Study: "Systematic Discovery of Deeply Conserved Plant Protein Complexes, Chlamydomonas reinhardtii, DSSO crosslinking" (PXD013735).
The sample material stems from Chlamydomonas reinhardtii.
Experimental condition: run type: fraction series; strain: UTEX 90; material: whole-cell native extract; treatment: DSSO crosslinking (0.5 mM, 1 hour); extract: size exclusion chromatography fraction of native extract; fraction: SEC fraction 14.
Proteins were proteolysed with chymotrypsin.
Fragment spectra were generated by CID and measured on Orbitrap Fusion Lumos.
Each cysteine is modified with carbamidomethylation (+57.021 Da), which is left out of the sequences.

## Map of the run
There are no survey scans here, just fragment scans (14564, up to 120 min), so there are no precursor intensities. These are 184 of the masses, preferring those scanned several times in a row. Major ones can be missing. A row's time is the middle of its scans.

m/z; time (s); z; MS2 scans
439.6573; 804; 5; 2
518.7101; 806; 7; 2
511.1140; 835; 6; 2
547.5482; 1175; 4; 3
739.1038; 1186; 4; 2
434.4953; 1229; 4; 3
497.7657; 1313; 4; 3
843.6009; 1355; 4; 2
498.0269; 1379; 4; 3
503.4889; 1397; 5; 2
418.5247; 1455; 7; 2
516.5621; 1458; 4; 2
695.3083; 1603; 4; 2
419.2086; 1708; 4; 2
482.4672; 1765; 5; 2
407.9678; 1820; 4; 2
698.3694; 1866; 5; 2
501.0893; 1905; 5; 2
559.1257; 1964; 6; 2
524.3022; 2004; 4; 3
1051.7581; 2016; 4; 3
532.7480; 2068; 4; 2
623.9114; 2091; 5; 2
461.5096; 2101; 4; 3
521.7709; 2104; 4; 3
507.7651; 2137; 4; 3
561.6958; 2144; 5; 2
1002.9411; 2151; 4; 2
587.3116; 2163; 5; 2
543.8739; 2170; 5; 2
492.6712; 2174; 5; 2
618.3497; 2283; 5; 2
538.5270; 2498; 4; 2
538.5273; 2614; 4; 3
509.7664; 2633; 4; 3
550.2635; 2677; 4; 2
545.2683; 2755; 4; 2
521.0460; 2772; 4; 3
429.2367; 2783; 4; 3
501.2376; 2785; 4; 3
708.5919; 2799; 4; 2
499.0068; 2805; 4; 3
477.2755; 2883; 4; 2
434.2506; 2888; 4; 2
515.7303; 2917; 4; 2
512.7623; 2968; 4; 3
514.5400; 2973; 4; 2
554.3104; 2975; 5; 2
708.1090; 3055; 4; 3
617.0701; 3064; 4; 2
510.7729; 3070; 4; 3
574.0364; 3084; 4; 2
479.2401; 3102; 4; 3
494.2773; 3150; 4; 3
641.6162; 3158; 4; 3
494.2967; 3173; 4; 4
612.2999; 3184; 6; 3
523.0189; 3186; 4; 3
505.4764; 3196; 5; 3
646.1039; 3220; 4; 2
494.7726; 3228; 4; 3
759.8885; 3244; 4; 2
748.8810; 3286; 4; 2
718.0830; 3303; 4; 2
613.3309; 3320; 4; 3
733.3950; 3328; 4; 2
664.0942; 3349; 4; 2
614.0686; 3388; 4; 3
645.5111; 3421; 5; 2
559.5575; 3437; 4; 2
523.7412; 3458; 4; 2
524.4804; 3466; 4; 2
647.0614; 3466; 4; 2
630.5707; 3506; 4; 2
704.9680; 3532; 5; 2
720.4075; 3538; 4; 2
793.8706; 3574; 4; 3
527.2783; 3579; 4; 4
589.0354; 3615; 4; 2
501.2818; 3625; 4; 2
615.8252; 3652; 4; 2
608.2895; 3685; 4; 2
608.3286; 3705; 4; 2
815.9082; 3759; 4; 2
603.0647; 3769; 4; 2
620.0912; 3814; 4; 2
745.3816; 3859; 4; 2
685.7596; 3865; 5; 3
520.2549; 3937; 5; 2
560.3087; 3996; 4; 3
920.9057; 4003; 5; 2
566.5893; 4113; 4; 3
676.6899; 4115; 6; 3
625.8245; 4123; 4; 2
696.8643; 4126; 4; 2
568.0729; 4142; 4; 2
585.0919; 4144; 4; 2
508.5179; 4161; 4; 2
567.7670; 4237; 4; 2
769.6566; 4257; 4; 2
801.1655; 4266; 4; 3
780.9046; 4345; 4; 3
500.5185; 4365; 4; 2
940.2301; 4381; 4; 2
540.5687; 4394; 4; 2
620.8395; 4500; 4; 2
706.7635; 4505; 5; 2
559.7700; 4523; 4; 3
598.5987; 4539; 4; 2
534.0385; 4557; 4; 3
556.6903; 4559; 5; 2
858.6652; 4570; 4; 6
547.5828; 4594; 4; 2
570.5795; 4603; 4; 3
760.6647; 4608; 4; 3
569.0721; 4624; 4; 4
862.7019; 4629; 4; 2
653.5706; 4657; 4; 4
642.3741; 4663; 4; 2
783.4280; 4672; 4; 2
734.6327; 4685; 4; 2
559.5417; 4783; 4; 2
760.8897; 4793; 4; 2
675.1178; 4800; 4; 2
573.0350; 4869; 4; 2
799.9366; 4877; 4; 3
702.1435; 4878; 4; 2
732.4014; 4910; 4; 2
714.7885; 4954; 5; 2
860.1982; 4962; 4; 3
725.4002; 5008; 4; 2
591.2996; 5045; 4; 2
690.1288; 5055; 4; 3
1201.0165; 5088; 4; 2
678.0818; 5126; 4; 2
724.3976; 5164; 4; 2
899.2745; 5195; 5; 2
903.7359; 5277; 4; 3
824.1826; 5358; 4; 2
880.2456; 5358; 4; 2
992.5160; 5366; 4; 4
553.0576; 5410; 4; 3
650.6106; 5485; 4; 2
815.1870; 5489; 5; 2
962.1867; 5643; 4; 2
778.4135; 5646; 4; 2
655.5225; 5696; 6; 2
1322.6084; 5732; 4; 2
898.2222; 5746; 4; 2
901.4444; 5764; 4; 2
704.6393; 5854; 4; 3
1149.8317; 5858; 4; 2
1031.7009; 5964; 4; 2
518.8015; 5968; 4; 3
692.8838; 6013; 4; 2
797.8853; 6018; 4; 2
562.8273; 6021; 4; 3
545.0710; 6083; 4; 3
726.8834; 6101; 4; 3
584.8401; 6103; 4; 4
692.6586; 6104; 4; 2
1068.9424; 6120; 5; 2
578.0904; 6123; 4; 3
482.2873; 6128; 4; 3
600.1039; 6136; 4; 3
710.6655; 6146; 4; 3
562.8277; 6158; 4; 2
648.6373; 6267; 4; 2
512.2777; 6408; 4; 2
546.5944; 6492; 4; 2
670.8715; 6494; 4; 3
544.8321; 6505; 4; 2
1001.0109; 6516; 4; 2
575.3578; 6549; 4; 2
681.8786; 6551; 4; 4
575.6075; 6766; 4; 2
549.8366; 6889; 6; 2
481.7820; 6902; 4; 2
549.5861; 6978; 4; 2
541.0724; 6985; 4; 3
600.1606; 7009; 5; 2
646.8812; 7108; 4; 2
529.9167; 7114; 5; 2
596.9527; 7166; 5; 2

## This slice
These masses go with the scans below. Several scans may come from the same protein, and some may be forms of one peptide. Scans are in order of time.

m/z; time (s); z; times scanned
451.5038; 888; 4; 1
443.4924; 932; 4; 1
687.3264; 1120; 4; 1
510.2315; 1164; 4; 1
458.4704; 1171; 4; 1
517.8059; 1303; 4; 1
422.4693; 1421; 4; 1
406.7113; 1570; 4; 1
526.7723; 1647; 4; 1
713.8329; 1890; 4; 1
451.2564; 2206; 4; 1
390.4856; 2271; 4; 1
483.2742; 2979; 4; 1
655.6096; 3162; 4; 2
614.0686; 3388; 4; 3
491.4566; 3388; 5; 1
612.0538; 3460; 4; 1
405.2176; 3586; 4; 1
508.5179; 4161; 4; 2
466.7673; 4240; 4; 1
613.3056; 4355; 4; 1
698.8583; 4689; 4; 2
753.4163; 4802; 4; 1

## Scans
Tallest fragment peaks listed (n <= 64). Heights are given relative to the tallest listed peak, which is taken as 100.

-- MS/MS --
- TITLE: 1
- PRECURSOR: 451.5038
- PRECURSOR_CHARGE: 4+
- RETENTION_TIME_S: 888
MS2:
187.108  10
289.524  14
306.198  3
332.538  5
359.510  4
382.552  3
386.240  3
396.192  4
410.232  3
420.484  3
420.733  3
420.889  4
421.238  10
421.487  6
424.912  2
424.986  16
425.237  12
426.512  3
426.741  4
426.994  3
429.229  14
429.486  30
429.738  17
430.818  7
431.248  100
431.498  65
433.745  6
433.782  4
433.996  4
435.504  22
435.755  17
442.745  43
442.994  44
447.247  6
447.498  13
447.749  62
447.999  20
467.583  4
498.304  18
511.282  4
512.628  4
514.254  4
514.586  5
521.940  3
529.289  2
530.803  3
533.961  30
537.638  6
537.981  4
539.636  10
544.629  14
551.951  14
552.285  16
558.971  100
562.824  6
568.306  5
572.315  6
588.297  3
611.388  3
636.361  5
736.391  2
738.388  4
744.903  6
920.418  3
Sequence: KAKGM[+15.9949]FEERVPKAKPA (0.99)
Labelled peaks: 187.108 (y2), 386.240 (y4), 611.388 (y6), 306.198 (y6 2+), 433.782 (y8 2+), 289.524 (y8 3+), 498.304 (y9 2+), 332.538 (y9 3+), 562.824 (y10 2+), 636.361 (y11 2+), 738.388 (y13 2+), 558.971 (y15 3+), 744.903 (b13 2+), 539.636 (b14 3+), 396.192 (b7-NH3 2+), 920.418 (b8-NH3), 588.297 (b10-NH3 2+), 736.391 (b13-NH3 2+), 435.504 (prec-CH4SO 4+), 447.247 (prec-NH3 4+), 435.755 (prec-CH4SO 4+ M+1)

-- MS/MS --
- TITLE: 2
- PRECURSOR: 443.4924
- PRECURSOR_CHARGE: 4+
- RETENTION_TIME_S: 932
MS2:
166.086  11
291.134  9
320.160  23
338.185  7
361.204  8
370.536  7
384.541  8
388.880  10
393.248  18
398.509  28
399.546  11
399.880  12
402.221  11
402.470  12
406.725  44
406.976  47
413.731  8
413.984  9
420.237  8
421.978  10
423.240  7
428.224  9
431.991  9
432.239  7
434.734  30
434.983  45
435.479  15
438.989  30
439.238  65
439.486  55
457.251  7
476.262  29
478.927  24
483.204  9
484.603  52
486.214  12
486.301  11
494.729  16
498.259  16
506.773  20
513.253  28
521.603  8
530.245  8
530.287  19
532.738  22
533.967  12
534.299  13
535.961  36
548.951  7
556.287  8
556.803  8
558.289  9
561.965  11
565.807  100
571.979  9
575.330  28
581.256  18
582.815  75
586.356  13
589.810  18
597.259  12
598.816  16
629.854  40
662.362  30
Sequence: GNRGQKARSGPSVRPGF (0.99)
Labelled peaks: 166.086 (y1), 320.160 (y3), 476.262 (y4), 575.330 (y5), 662.362 (y6), 530.287 (y10 2+), 565.807 (y11 2+), 629.854 (y12 2+), 420.237 (y12 3+), 533.967 (y15 3+), 571.979 (y16 3+), 513.253 (b5), 506.773 (b10 2+), 338.185 (b10 3+), 370.536 (b11 3+), 598.816 (b12 2+), 399.546 (b12 3+), 484.603 (b14 3+), 535.961 (b16 3+), 556.803 (y11-H2O 2+), 498.259 (b10-NH3 2+), 589.810 (b12-H2O 2+), 438.989 (prec-H2O 4+), 439.238 (prec-NH3 4+), 399.880 (b12 3+ M+1), 439.486 (prec-NH3 4+ M+1), 534.299 (y15 3+ M+1)

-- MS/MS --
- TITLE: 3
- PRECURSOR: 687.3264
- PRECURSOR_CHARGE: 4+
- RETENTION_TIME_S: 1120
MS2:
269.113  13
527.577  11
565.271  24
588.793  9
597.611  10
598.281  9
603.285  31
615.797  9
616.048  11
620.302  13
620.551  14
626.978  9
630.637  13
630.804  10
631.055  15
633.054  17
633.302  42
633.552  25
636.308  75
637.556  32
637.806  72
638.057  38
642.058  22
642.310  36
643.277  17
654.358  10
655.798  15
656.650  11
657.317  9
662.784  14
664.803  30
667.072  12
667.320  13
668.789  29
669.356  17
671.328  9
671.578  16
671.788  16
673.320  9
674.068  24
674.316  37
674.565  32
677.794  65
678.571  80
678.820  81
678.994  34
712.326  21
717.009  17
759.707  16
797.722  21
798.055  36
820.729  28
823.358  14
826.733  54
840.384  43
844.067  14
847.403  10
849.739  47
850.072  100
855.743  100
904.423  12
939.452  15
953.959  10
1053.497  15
Sequence: RGRM[+15.9949]STKEVDEQM[+15.9949]LNVQNKNSSY (0.99)
Labelled peaks: 269.113 (y2), 598.281 (y5), 712.326 (y6), 840.384 (y7), 939.452 (y8), 1053.497 (y9), 657.317 (y11 2+), 588.793 (b10 2+), 527.577 (b13 3+), 847.403 (b14 2+), 565.271 (b14 3+), 904.423 (b15 2+), 603.285 (b15 3+), 953.959 (b16 2+), 636.308 (b16 3+), 678.994 (b17 3+), 717.009 (b18 3+), 759.707 (b19 3+), 797.722 (b20 3+), 826.733 (b21 3+), 855.743 (b22 3+), 823.358 (y7-NH3), 671.328 (prec-CH4SO 4+), 671.578 (prec-CH4SO 4+ M+1), 798.055 (b20 3+ M+1)

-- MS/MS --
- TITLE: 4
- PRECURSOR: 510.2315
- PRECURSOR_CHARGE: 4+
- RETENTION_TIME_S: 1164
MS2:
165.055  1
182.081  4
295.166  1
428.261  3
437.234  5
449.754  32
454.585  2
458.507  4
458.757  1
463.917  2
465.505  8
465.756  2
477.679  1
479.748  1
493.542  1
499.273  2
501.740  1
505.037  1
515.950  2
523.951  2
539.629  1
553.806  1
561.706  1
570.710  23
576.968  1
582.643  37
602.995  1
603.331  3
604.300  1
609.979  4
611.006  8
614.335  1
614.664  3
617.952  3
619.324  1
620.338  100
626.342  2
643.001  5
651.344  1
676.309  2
Sequence: DAKNM[+15.9949]M[+15.9949]CAADPRHGRYL (0.90)
Labelled peaks: 295.166 (y2), 449.754 (y7 2+), 617.952 (y15 3+), 477.679 (b8 2+), 570.710 (b10 2+), 561.706 (b10-H2O 2+)

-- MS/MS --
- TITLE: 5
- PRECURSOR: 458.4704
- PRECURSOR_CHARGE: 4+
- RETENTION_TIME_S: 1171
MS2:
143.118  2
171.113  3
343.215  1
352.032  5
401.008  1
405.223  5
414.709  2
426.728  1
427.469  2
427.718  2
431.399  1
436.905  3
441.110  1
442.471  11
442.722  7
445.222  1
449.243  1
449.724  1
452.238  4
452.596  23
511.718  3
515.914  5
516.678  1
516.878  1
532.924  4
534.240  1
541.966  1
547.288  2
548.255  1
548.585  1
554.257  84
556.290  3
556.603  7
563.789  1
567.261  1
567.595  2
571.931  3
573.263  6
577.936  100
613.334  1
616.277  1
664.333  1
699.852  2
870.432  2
Sequence: VADM[+15.9949]AAKGM[+15.9949]DYEKEKL (0.90)
Labelled peaks: 405.223 (y6 2+), 664.333 (y11 2+), 699.852 (y12 2+), 515.914 (y13 3+), 554.257 (y14 3+), 577.936 (y15 3+), 171.113 (b2), 511.718 (b10 2+), 567.261 (b15 3+), 143.118 (a2), 442.471 (prec-CH4SO 4+), 442.722 (prec-CH4SO 4+ M+1), 567.595 (b15 3+ M+1)

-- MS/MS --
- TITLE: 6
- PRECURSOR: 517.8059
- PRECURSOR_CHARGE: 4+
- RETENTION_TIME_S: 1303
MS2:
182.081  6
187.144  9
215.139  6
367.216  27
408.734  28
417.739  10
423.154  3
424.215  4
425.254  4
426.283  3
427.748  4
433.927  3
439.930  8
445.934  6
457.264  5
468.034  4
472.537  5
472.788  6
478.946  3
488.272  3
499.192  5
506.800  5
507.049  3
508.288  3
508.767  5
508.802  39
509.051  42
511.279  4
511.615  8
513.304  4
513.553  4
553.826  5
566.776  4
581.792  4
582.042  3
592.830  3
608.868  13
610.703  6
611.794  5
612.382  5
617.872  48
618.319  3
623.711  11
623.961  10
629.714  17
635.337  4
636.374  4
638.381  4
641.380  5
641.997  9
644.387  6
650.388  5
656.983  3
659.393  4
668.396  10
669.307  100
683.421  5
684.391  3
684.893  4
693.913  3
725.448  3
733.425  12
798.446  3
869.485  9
Sequence: HTKSNAVRIVKTPGGKLVY (0.90)
Labelled peaks: 182.081 (y1), 636.374 (y6), 733.425 (y7), 417.739 (y8 2+), 610.703 (y17 3+), 644.387 (y18 3+), 553.826 (b10 2+), 617.872 (b11 2+), 668.396 (b12 2+), 445.934 (b12 3+), 629.714 (b18 3+), 408.734 (y8-H2O 2+), 608.868 (b11-H2O 2+), 659.393 (b12-H2O 2+), 513.304 (prec-H2O 4+), 513.553 (prec-NH3 4+)

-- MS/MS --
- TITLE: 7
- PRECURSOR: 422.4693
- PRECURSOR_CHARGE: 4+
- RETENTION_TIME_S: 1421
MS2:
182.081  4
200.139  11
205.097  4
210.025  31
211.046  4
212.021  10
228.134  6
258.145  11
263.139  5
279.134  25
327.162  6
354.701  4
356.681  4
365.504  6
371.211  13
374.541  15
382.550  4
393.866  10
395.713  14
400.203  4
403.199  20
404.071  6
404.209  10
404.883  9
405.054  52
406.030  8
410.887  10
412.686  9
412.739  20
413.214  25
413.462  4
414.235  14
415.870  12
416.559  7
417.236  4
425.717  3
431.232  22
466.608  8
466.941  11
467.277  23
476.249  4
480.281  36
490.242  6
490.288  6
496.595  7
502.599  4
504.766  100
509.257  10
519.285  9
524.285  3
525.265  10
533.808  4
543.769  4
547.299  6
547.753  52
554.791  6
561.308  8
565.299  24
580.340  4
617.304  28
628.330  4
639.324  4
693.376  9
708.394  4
Sequence: THAGRQQAEDLGKIY (0.90)
Labelled peaks: 182.081 (y1), 480.281 (y4), 708.394 (y6), 354.701 (y6 2+), 425.717 (b8 2+), 490.242 (b9 2+), 327.162 (b9 3+), 547.753 (b10 2+), 365.504 (b10 3+), 403.199 (b11 3+), 502.599 (b14 3+)

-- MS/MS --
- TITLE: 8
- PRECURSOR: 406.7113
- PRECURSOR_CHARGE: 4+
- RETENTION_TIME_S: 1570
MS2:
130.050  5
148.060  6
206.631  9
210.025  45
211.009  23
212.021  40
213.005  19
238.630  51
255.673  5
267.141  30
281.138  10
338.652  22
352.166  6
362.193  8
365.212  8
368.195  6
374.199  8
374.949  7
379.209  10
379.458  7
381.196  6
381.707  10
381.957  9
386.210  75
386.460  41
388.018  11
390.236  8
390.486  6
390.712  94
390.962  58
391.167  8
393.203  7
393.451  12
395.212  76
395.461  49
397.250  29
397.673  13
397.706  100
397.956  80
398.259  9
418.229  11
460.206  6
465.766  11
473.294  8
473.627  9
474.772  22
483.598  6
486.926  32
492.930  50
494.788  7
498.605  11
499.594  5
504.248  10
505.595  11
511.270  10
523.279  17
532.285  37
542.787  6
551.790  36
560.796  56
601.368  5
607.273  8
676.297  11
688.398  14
Sequence: M[+15.9949]KDIGDLSKKISGSE (0.90)
Labelled peaks: 148.060 (y1), 418.229 (y8 2+), 474.772 (y9 2+), 532.285 (y10 2+), 560.796 (y11 2+), 374.199 (y11 3+), 391.167 (b3), 504.248 (b4), 281.138 (b5 2+), 676.297 (b6), 338.652 (b6 2+), 492.930 (b14 3+), 130.050 (y1-H2O), 465.766 (y9-H2O 2+), 523.279 (y10-H2O 2+), 551.790 (y11-H2O 2+), 390.712 (prec-CH4SO 4+), 390.962 (prec-CH4SO 4+ M+1)

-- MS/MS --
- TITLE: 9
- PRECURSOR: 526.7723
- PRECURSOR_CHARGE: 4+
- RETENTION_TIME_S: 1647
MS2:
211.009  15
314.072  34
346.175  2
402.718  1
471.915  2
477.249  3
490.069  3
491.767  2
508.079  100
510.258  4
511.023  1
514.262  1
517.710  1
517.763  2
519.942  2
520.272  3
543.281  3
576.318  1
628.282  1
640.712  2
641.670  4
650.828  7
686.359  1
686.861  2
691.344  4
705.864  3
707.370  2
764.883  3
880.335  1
Sequence: KKDTGDTRETPAIDVCKGL (0.60)
Labelled peaks: 477.249 (y4), 576.318 (y5), 691.344 (y6), 346.175 (y6 2+), 402.718 (y7 2+), 650.828 (b12 2+), 707.370 (b13 2+), 471.915 (b13 3+), 764.883 (b14 2+), 510.258 (b14 3+), 543.281 (b15 3+)

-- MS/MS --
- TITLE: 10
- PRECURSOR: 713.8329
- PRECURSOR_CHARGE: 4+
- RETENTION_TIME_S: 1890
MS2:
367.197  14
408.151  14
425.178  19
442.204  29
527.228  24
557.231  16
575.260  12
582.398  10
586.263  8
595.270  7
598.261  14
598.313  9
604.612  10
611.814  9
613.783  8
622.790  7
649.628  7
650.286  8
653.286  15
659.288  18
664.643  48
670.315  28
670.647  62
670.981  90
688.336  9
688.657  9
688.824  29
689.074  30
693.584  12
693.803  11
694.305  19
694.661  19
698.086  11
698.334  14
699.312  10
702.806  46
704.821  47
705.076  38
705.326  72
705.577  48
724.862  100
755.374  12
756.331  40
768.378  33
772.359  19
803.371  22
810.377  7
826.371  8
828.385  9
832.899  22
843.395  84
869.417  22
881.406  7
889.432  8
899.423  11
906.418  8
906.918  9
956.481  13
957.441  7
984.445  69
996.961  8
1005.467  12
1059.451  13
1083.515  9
Sequence: SVERDANAPTM[+15.9949]ESPEPVHPSFEAPKN (0.90)
Labelled peaks: 611.814 (y11 2+), 724.862 (y13 2+), 768.378 (y14 2+), 832.899 (y15 2+), 906.418 (y16 2+), 604.612 (y16 3+), 1005.467 (y18 2+), 670.647 (y18 3+), 772.359 (b7), 843.395 (b8), 659.288 (b12 2+), 702.806 (b13 2+), 688.336 (y6-NH3), 996.961 (y18-NH3 2+), 826.371 (b8-NH3), 650.286 (b12-H2O 2+), 693.803 (b13-H2O 2+), 670.981 (y18 3+ M+1), 906.918 (y16 2+ M+1)

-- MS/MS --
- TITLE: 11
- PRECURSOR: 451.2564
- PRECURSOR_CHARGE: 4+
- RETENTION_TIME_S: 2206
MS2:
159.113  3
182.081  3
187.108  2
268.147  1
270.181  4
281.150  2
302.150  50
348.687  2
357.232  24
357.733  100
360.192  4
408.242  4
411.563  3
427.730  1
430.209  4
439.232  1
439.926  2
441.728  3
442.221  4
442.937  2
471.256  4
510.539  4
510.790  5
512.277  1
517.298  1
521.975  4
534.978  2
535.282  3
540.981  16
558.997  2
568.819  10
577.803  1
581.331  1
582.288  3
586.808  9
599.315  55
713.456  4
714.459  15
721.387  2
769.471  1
Sequence: RLLEEQGRVVRGGLGY (0.90)
Labelled peaks: 182.081 (y1), 517.298 (y10 2+), 581.331 (y11 2+), 521.975 (b14 3+), 540.981 (b15 3+)

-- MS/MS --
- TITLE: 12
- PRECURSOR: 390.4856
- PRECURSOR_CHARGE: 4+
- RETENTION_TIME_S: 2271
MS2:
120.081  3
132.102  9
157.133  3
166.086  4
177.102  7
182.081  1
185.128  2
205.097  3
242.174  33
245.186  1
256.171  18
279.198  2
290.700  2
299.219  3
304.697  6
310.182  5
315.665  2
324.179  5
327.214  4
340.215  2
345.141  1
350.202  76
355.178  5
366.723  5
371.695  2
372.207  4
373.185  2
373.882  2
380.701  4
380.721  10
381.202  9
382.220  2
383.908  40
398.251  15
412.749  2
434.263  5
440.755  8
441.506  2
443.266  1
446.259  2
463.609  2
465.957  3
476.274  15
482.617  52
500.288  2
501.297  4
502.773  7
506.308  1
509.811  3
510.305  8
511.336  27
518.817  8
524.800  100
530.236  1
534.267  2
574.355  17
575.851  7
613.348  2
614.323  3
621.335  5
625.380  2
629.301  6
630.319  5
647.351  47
Sequence: IGRIAPAVRPAFKY (0.99)
Labelled peaks: 182.081 (y1), 440.755 (y7 2+), 476.274 (y8 2+), 524.800 (y9 2+), 350.202 (y9 3+), 373.882 (y10 3+), 463.609 (y12 3+), 482.617 (y13 3+), 327.214 (b3), 511.336 (b5), 256.171 (b5 2+), 304.697 (b6 2+), 340.215 (b7 2+), 625.380 (b12 2+), 299.219 (a3), 157.133 (int. IA-CO), 185.128 (int. IA), 398.251 (int. GRIA), 120.081 (imm F)

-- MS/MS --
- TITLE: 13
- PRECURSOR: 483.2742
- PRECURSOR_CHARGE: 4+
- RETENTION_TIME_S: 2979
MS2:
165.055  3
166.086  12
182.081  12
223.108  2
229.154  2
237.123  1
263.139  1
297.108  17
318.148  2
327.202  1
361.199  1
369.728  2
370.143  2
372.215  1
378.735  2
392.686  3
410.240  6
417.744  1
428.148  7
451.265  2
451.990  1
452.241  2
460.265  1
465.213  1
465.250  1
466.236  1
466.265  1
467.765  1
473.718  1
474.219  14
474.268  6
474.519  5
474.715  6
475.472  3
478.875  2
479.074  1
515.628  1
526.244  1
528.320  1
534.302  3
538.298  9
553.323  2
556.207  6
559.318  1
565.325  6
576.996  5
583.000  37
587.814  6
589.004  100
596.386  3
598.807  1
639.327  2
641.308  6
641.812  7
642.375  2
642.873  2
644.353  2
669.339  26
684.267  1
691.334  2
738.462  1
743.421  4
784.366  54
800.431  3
Sequence: KVLGTGSLSKSLNVHATAF (0.60)
Labelled peaks: 166.086 (y1), 237.123 (y2), 587.814 (y11 2+), 644.353 (y12 2+), 378.735 (b8 2+), 565.325 (b17 3+), 589.004 (b18 3+), 369.728 (b8-H2O 2+), 327.202 (int. LNV)

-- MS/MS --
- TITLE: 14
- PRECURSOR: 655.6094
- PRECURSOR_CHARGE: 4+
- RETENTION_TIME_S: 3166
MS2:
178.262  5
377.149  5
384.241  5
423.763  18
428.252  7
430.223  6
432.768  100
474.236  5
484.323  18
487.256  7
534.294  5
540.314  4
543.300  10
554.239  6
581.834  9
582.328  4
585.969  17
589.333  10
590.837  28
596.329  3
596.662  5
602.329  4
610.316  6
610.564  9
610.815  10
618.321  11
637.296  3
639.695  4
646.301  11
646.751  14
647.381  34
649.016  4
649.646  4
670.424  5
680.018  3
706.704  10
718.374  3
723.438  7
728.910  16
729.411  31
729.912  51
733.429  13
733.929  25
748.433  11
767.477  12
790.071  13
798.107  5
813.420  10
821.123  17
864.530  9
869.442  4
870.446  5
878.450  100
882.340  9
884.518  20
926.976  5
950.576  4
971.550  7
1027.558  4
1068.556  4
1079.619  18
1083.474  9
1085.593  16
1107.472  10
Sequence: QGRTAGAVEGVARAFAAAAPAVAPQPAL picked at isotope +1 (0.60)
Labelled peaks: 596.329 (y6), 878.450 (b19 2+), 585.969 (b19 3+), 926.976 (b20 2+), 618.321 (b20 3+), 869.442 (b19-H2O 2+)

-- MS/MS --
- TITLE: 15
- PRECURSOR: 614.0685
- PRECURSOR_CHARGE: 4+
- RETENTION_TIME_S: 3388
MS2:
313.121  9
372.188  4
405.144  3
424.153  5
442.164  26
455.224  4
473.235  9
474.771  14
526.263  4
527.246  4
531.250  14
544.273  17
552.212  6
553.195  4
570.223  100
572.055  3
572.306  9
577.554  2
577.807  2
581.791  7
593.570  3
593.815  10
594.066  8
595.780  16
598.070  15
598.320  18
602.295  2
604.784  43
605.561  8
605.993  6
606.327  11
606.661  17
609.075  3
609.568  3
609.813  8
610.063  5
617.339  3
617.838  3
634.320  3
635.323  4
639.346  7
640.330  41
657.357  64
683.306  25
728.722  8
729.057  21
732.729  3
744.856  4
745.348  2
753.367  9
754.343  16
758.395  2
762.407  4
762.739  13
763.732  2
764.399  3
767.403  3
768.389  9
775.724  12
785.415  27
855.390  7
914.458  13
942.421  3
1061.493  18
Sequence: KSSREELM[+15.9949]KDIGDLSKKISGSE (0.60)
Labelled peaks: 474.771 (y9 2+), 617.339 (y12 2+), 775.724 (y21 3+), 753.367 (b13 2+), 544.273 (b9-H2O 2+), 602.295 (b10-NH3 2+), 744.856 (b13-NH3 2+), 598.070 (prec-CH4SO 4+), 609.568 (prec-H2O 4+), 609.813 (prec-NH3 4+), 598.320 (prec-CH4SO 4+ M+1), 610.063 (prec-NH3 4+ M+1), 617.838 (y12 2+ M+1)

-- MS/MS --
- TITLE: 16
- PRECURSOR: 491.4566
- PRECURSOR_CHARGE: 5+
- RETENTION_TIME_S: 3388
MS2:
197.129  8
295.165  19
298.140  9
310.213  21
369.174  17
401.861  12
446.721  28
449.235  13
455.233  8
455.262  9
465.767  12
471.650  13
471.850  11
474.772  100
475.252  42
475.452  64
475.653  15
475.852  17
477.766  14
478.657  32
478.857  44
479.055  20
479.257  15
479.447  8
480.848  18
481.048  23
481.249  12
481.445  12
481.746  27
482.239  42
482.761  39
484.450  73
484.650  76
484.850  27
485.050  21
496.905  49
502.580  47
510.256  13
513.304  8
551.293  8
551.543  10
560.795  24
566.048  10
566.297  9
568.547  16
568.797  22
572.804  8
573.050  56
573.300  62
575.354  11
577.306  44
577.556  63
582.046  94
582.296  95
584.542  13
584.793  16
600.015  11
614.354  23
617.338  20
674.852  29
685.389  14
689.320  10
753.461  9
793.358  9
Sequence: KSSREELM[+15.9949]KDIGDLSKKISGSE (0.60)
Labelled peaks: 474.772 (y9 2+), 560.795 (y11 2+), 617.338 (y12 2+), 674.852 (y13 2+), 502.580 (b13 3+), 465.767 (y9-H2O 2+), 478.657 (prec-CH4SO 5+), 478.857 (prec-CH4SO 5+ M+1), 479.055 (prec-CH4SO 5+ M+2), 479.257 (prec-CH4SO 5+ M+3)

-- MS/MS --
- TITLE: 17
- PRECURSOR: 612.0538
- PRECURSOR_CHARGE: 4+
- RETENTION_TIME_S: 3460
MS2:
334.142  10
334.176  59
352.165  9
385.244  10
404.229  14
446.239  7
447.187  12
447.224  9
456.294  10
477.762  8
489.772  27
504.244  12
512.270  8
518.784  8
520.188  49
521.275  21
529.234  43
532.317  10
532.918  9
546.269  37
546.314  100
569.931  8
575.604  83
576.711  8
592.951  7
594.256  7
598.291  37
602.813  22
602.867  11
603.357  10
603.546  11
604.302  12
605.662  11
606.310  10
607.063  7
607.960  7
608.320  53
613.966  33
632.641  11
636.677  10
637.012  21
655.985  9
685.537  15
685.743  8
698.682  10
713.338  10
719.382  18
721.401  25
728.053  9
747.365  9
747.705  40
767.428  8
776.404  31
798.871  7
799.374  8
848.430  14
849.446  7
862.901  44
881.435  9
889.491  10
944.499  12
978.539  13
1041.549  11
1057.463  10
Sequence: M[+15.9949]REIVHIQGGQCGNQIGAKFW (0.90)
Labelled peaks: 352.165 (y2), 608.320 (y5), 721.401 (y6), 546.269 (b4), 512.270 (b8 2+), 713.338 (b12 2+), 798.871 (b14 2+), 532.918 (b14 3+), 862.901 (b15 2+), 575.604 (b15 3+), 655.985 (b18 3+), 698.682 (b19 3+), 747.705 (b20 3+), 404.229 (int. GAKF), 799.374 (b14 2+ M+1)

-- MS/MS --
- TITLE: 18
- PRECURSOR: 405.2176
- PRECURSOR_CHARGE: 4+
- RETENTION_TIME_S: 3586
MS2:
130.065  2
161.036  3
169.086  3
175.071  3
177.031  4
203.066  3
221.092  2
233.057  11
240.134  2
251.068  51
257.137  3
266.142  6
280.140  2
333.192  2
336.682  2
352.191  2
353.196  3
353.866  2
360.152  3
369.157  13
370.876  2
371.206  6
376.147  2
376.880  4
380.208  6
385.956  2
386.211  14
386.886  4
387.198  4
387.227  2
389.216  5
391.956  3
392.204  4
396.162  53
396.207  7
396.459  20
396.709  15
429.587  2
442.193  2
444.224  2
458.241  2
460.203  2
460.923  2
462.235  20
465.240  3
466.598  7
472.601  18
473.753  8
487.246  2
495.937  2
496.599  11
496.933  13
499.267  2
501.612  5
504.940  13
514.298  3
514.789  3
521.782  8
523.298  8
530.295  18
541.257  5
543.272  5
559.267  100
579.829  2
Sequence: DSEKVLKDLQEKW (0.99)
Labelled peaks: 333.192 (y2), 462.235 (y3), 352.191 (y5 2+), 473.753 (y7 2+), 530.295 (y8 2+), 353.866 (y8 3+), 579.829 (y9 2+), 386.886 (y9 3+), 429.587 (y10 3+), 472.601 (y11 3+), 501.612 (y12 3+), 203.066 (b2), 460.203 (b4), 559.267 (b5), 280.140 (b5 2+), 336.682 (b6 2+), 458.241 (b8 2+), 514.789 (b9 2+), 386.211 (b10 3+), 444.224 (y3-H2O), 465.240 (y7-NH3 2+), 521.782 (y8-NH3 2+), 442.193 (b4-H2O), 541.257 (b5-H2O), 175.071 (a2)

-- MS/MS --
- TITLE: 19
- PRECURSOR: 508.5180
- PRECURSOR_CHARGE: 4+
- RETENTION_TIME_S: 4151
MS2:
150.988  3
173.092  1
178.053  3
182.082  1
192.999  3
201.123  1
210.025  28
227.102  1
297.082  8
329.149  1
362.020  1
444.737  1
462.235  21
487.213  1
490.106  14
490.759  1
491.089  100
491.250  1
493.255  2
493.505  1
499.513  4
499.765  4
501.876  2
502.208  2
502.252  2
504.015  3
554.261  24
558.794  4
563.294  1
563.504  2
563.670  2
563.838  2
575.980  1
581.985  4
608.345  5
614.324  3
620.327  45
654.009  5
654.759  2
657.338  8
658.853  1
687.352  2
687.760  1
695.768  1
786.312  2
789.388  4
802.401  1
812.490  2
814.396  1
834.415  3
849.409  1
Sequence: ATDEKIGSLLDQSITRHF (0.99)
Labelled peaks: 444.737 (y7 2+), 502.252 (y8 2+), 558.794 (y9 2+), 658.853 (y11 2+), 581.985 (y15 3+), 620.327 (y16 3+), 654.009 (y17 3+), 490.759 (y17 4+), 173.092 (b2), 802.401 (b8), 563.294 (b11-H2O 2+), 504.015 (prec-H2O 4+)

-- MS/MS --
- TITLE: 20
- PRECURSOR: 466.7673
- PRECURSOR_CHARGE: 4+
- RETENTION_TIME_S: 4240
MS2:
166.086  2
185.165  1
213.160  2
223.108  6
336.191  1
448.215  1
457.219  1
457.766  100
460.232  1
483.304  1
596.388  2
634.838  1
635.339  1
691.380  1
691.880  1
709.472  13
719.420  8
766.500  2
Sequence: RNLVIAVREM[+15.9949]LTKTGF (0.90)
Labelled peaks: 166.086 (y1), 223.108 (y2), 634.838 (y11 2+), 691.380 (y12 2+), 483.304 (b4), 596.388 (b5), 766.500 (b7), 635.339 (y11 2+ M+1), 691.880 (y12 2+ M+1)

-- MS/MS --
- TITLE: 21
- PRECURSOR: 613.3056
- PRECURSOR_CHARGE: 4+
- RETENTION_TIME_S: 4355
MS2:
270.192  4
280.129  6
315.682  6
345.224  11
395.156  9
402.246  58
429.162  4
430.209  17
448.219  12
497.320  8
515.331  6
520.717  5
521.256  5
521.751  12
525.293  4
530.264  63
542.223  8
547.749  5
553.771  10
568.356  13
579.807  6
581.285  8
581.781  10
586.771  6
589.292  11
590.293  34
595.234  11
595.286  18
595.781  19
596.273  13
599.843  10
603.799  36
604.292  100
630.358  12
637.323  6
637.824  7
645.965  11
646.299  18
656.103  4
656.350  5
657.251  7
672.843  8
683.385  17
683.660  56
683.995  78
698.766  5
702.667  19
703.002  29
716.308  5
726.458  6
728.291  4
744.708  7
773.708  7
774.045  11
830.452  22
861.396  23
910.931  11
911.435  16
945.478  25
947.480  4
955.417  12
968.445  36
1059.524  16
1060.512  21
Sequence: AGDKTVYEEIADGKDEVDLGGRL (0.90)
Labelled peaks: 345.224 (y3), 402.246 (y4), 515.331 (y5), 630.358 (y6), 315.682 (y6 2+), 579.807 (y11 2+), 637.323 (y12 2+), 672.843 (y13 2+), 553.771 (b10 2+), 589.292 (b11 2+), 861.396 (b16 2+), 910.931 (b17 2+), 968.445 (b18 2+), 645.965 (b18 3+), 683.660 (b19 3+), 702.667 (b20 3+), 773.708 (b22 3+), 270.192 (y2-H2O), 637.824 (y12 2+ M+1), 646.299 (b18 3+ M+1), 683.995 (b19 3+ M+1), 703.002 (b20 3+ M+1), 774.045 (b22 3+ M+1), 911.435 (b17 2+ M+1)

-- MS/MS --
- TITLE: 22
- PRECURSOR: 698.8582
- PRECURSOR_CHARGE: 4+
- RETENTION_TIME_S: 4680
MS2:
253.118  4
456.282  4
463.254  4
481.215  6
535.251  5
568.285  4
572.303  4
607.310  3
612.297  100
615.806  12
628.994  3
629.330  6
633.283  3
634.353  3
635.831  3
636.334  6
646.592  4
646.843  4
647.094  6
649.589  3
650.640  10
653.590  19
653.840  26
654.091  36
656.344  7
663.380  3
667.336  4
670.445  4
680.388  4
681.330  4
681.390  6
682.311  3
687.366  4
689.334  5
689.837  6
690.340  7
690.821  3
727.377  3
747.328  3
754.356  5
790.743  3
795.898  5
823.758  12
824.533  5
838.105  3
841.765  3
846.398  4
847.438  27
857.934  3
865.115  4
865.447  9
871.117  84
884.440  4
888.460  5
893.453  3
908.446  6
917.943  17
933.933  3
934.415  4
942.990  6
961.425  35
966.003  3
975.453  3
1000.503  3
Sequence: DSEKVLKDLQEKWDAVDNKGAVAAY (0.90)
Labelled peaks: 253.118 (y2), 908.446 (y9), 690.340 (y13 2+), 857.934 (b14 2+), 893.453 (b15 2+), 942.990 (b16 2+), 628.994 (b16 3+), 1000.503 (b17 2+), 667.336 (b17 3+), 790.743 (b21 3+), 823.758 (b22 3+), 847.438 (b23 3+), 871.117 (b24 3+), 681.330 (y13-H2O 2+), 884.440 (b15-H2O 2+), 456.282 (int. VLKD), 629.330 (b16 3+ M+1)

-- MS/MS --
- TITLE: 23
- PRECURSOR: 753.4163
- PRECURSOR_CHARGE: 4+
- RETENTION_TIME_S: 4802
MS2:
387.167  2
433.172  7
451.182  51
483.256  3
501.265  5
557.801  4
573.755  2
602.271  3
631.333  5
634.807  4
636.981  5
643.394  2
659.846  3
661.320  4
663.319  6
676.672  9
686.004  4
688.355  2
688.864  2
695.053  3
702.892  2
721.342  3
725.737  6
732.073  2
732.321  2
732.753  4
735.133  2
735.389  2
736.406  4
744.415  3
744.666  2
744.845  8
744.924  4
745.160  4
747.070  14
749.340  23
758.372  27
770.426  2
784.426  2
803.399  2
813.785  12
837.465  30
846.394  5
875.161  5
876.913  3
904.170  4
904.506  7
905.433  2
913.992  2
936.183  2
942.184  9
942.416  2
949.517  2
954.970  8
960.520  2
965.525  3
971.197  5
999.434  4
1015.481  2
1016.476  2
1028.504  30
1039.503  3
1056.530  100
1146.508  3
Sequence: VSNSIAGSVIGKAGANIEQLQRSSGARVQL (0.90)
Labelled peaks: 643.394 (y6), 736.406 (y13 2+), 913.992 (y17 2+), 949.517 (y18 2+), 695.053 (y20 3+), 732.753 (y21 3+), 813.785 (y24 3+), 837.465 (y25 3+), 875.161 (y26 3+), 904.170 (y27 3+), 942.184 (y28 3+), 971.197 (y29 3+), 501.265 (b5), 770.426 (b17 2+), 732.073 (b22 3+), 960.520 (b29 3+), 784.426 (y14-NH3 2+), 483.256 (b5-H2O), 904.506 (y27 3+ M+1)

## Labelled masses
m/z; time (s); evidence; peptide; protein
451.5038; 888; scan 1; KAKGM[+15.9949]FEERVPKAKPA; Large ribosomal subunit protein uL15/eL18 domain-containing protein (A0A2K3CXF2)
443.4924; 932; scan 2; GNRGQKARSGPSVRPGF; Large ribosomal subunit protein uL15/eL18 domain-containing protein (A0A2K3CXF2)
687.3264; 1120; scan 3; RGRM[+15.9949]STKEVDEQM[+15.9949]LNVQNKNSSY; TUBB1
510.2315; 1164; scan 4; DAKNM[+15.9949]M[+15.9949]CAADPRHGRYL; TUBB1
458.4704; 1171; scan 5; VADM[+15.9949]AAKGM[+15.9949]DYEKEKL; Large ribosomal subunit protein uL15/eL18 domain-containing protein (A0A2K3CXF2)
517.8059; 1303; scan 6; HTKSNAVRIVKTPGGKLVY; Uncharacterized protein (A8J8P4)
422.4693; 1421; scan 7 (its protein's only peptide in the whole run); THAGRQQAEDLGKIY; Inositol hexakisphosphate and diphosphoinositol-pentakisphosphate kinase (A0A2K3DY21) (rests on one peptide)
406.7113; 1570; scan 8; M[+15.9949]KDIGDLSKKISGSE; Cyanobacterial aminoacyl-tRNA synthetase CAAD domain-containing protein (A0A2K3DRS1)
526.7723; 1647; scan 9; KKDTGDTRETPAIDVCKGL (uncertain); UDP-glucose 6-dehydrogenase (A8J914), if the peptide is right
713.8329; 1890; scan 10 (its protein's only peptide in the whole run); SVERDANAPTM[+15.9949]ESPEPVHPSFEAPKN; LciB (rests on one peptide)
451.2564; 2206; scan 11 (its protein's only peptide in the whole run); RLLEEQGRVVRGGLGY; HTH three-helical bundle domain-containing protein (A0A2K3DQM7) (rests on one peptide)
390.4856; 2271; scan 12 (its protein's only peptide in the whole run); IGRIAPAVRPAFKY; Uncharacterized protein (A0A2K3E3X9) (rests on one peptide)
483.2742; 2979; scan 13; KVLGTGSLSKSLNVHATAF (uncertain); Large ribosomal subunit protein uL15/eL18 domain-containing protein (A0A2K3CXF2), if the peptide is right
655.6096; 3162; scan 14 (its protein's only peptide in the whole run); QGRTAGAVEGVARAFAAAAPAVAPQPAL picked at isotope +1 (uncertain); Uncharacterized protein (A0A2K3DXQ3), if the peptide is right (rests on one peptide)
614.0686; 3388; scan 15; KSSREELM[+15.9949]KDIGDLSKKISGSE (uncertain); Cyanobacterial aminoacyl-tRNA synthetase CAAD domain-containing protein (A0A2K3DRS1), if the peptide is right
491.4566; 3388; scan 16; KSSREELM[+15.9949]KDIGDLSKKISGSE (uncertain); Cyanobacterial aminoacyl-tRNA synthetase CAAD domain-containing protein (A0A2K3DRS1), if the peptide is right
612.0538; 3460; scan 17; M[+15.9949]REIVHIQGGQCGNQIGAKFW; TUBB1
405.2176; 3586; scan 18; DSEKVLKDLQEKW; Cyanobacterial aminoacyl-tRNA synthetase CAAD domain-containing protein (A0A2K3DRS1)
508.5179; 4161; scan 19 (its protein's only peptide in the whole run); ATDEKIGSLLDQSITRHF; GLN1 (rests on one peptide)
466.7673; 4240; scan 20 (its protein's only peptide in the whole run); RNLVIAVREM[+15.9949]LTKTGF; Peptidase C14 caspase domain-containing protein (A8IRH4) (rests on one peptide)
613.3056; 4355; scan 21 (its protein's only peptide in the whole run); AGDKTVYEEIADGKDEVDLGGRL; ABC transporter domain-containing protein (A8JCJ9) (rests on one peptide)
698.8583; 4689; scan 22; DSEKVLKDLQEKWDAVDNKGAVAAY; Cyanobacterial aminoacyl-tRNA synthetase CAAD domain-containing protein (A0A2K3DRS1)
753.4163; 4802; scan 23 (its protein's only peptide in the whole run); VSNSIAGSVIGKAGANIEQLQRSSGARVQL; K Homology domain-containing protein (A8J3F8) (rests on one peptide)

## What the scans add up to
- Scans 1, 2 and 5: 3 peptides of Large ribosomal subunit protein uL15/eL18 domain-containing protein (CHLRE_14g612450v5, A0A2K3CXF2). These scans cover residues 65-81, 200-215 and 223-238 of its 246 residues. Scan 13 may belong here too.
- Scans 3, 4 and 17: 3 peptides of Tubulin beta-1/beta-2 chain (TUBB1, P04690). These scans cover residues 1-21, 295-311 and 318-340 of its 443 residues.
- Scans 8, 18 and 22: 3 peptides of Cyanobacterial aminoacyl-tRNA synthetase CAAD domain-containing protein (CHLRE_05g233950v5, A0A2K3DRS1). These scans cover residues 52-76 and 130-144 of its 144 residues. Scans 15 and 16 may belong here too.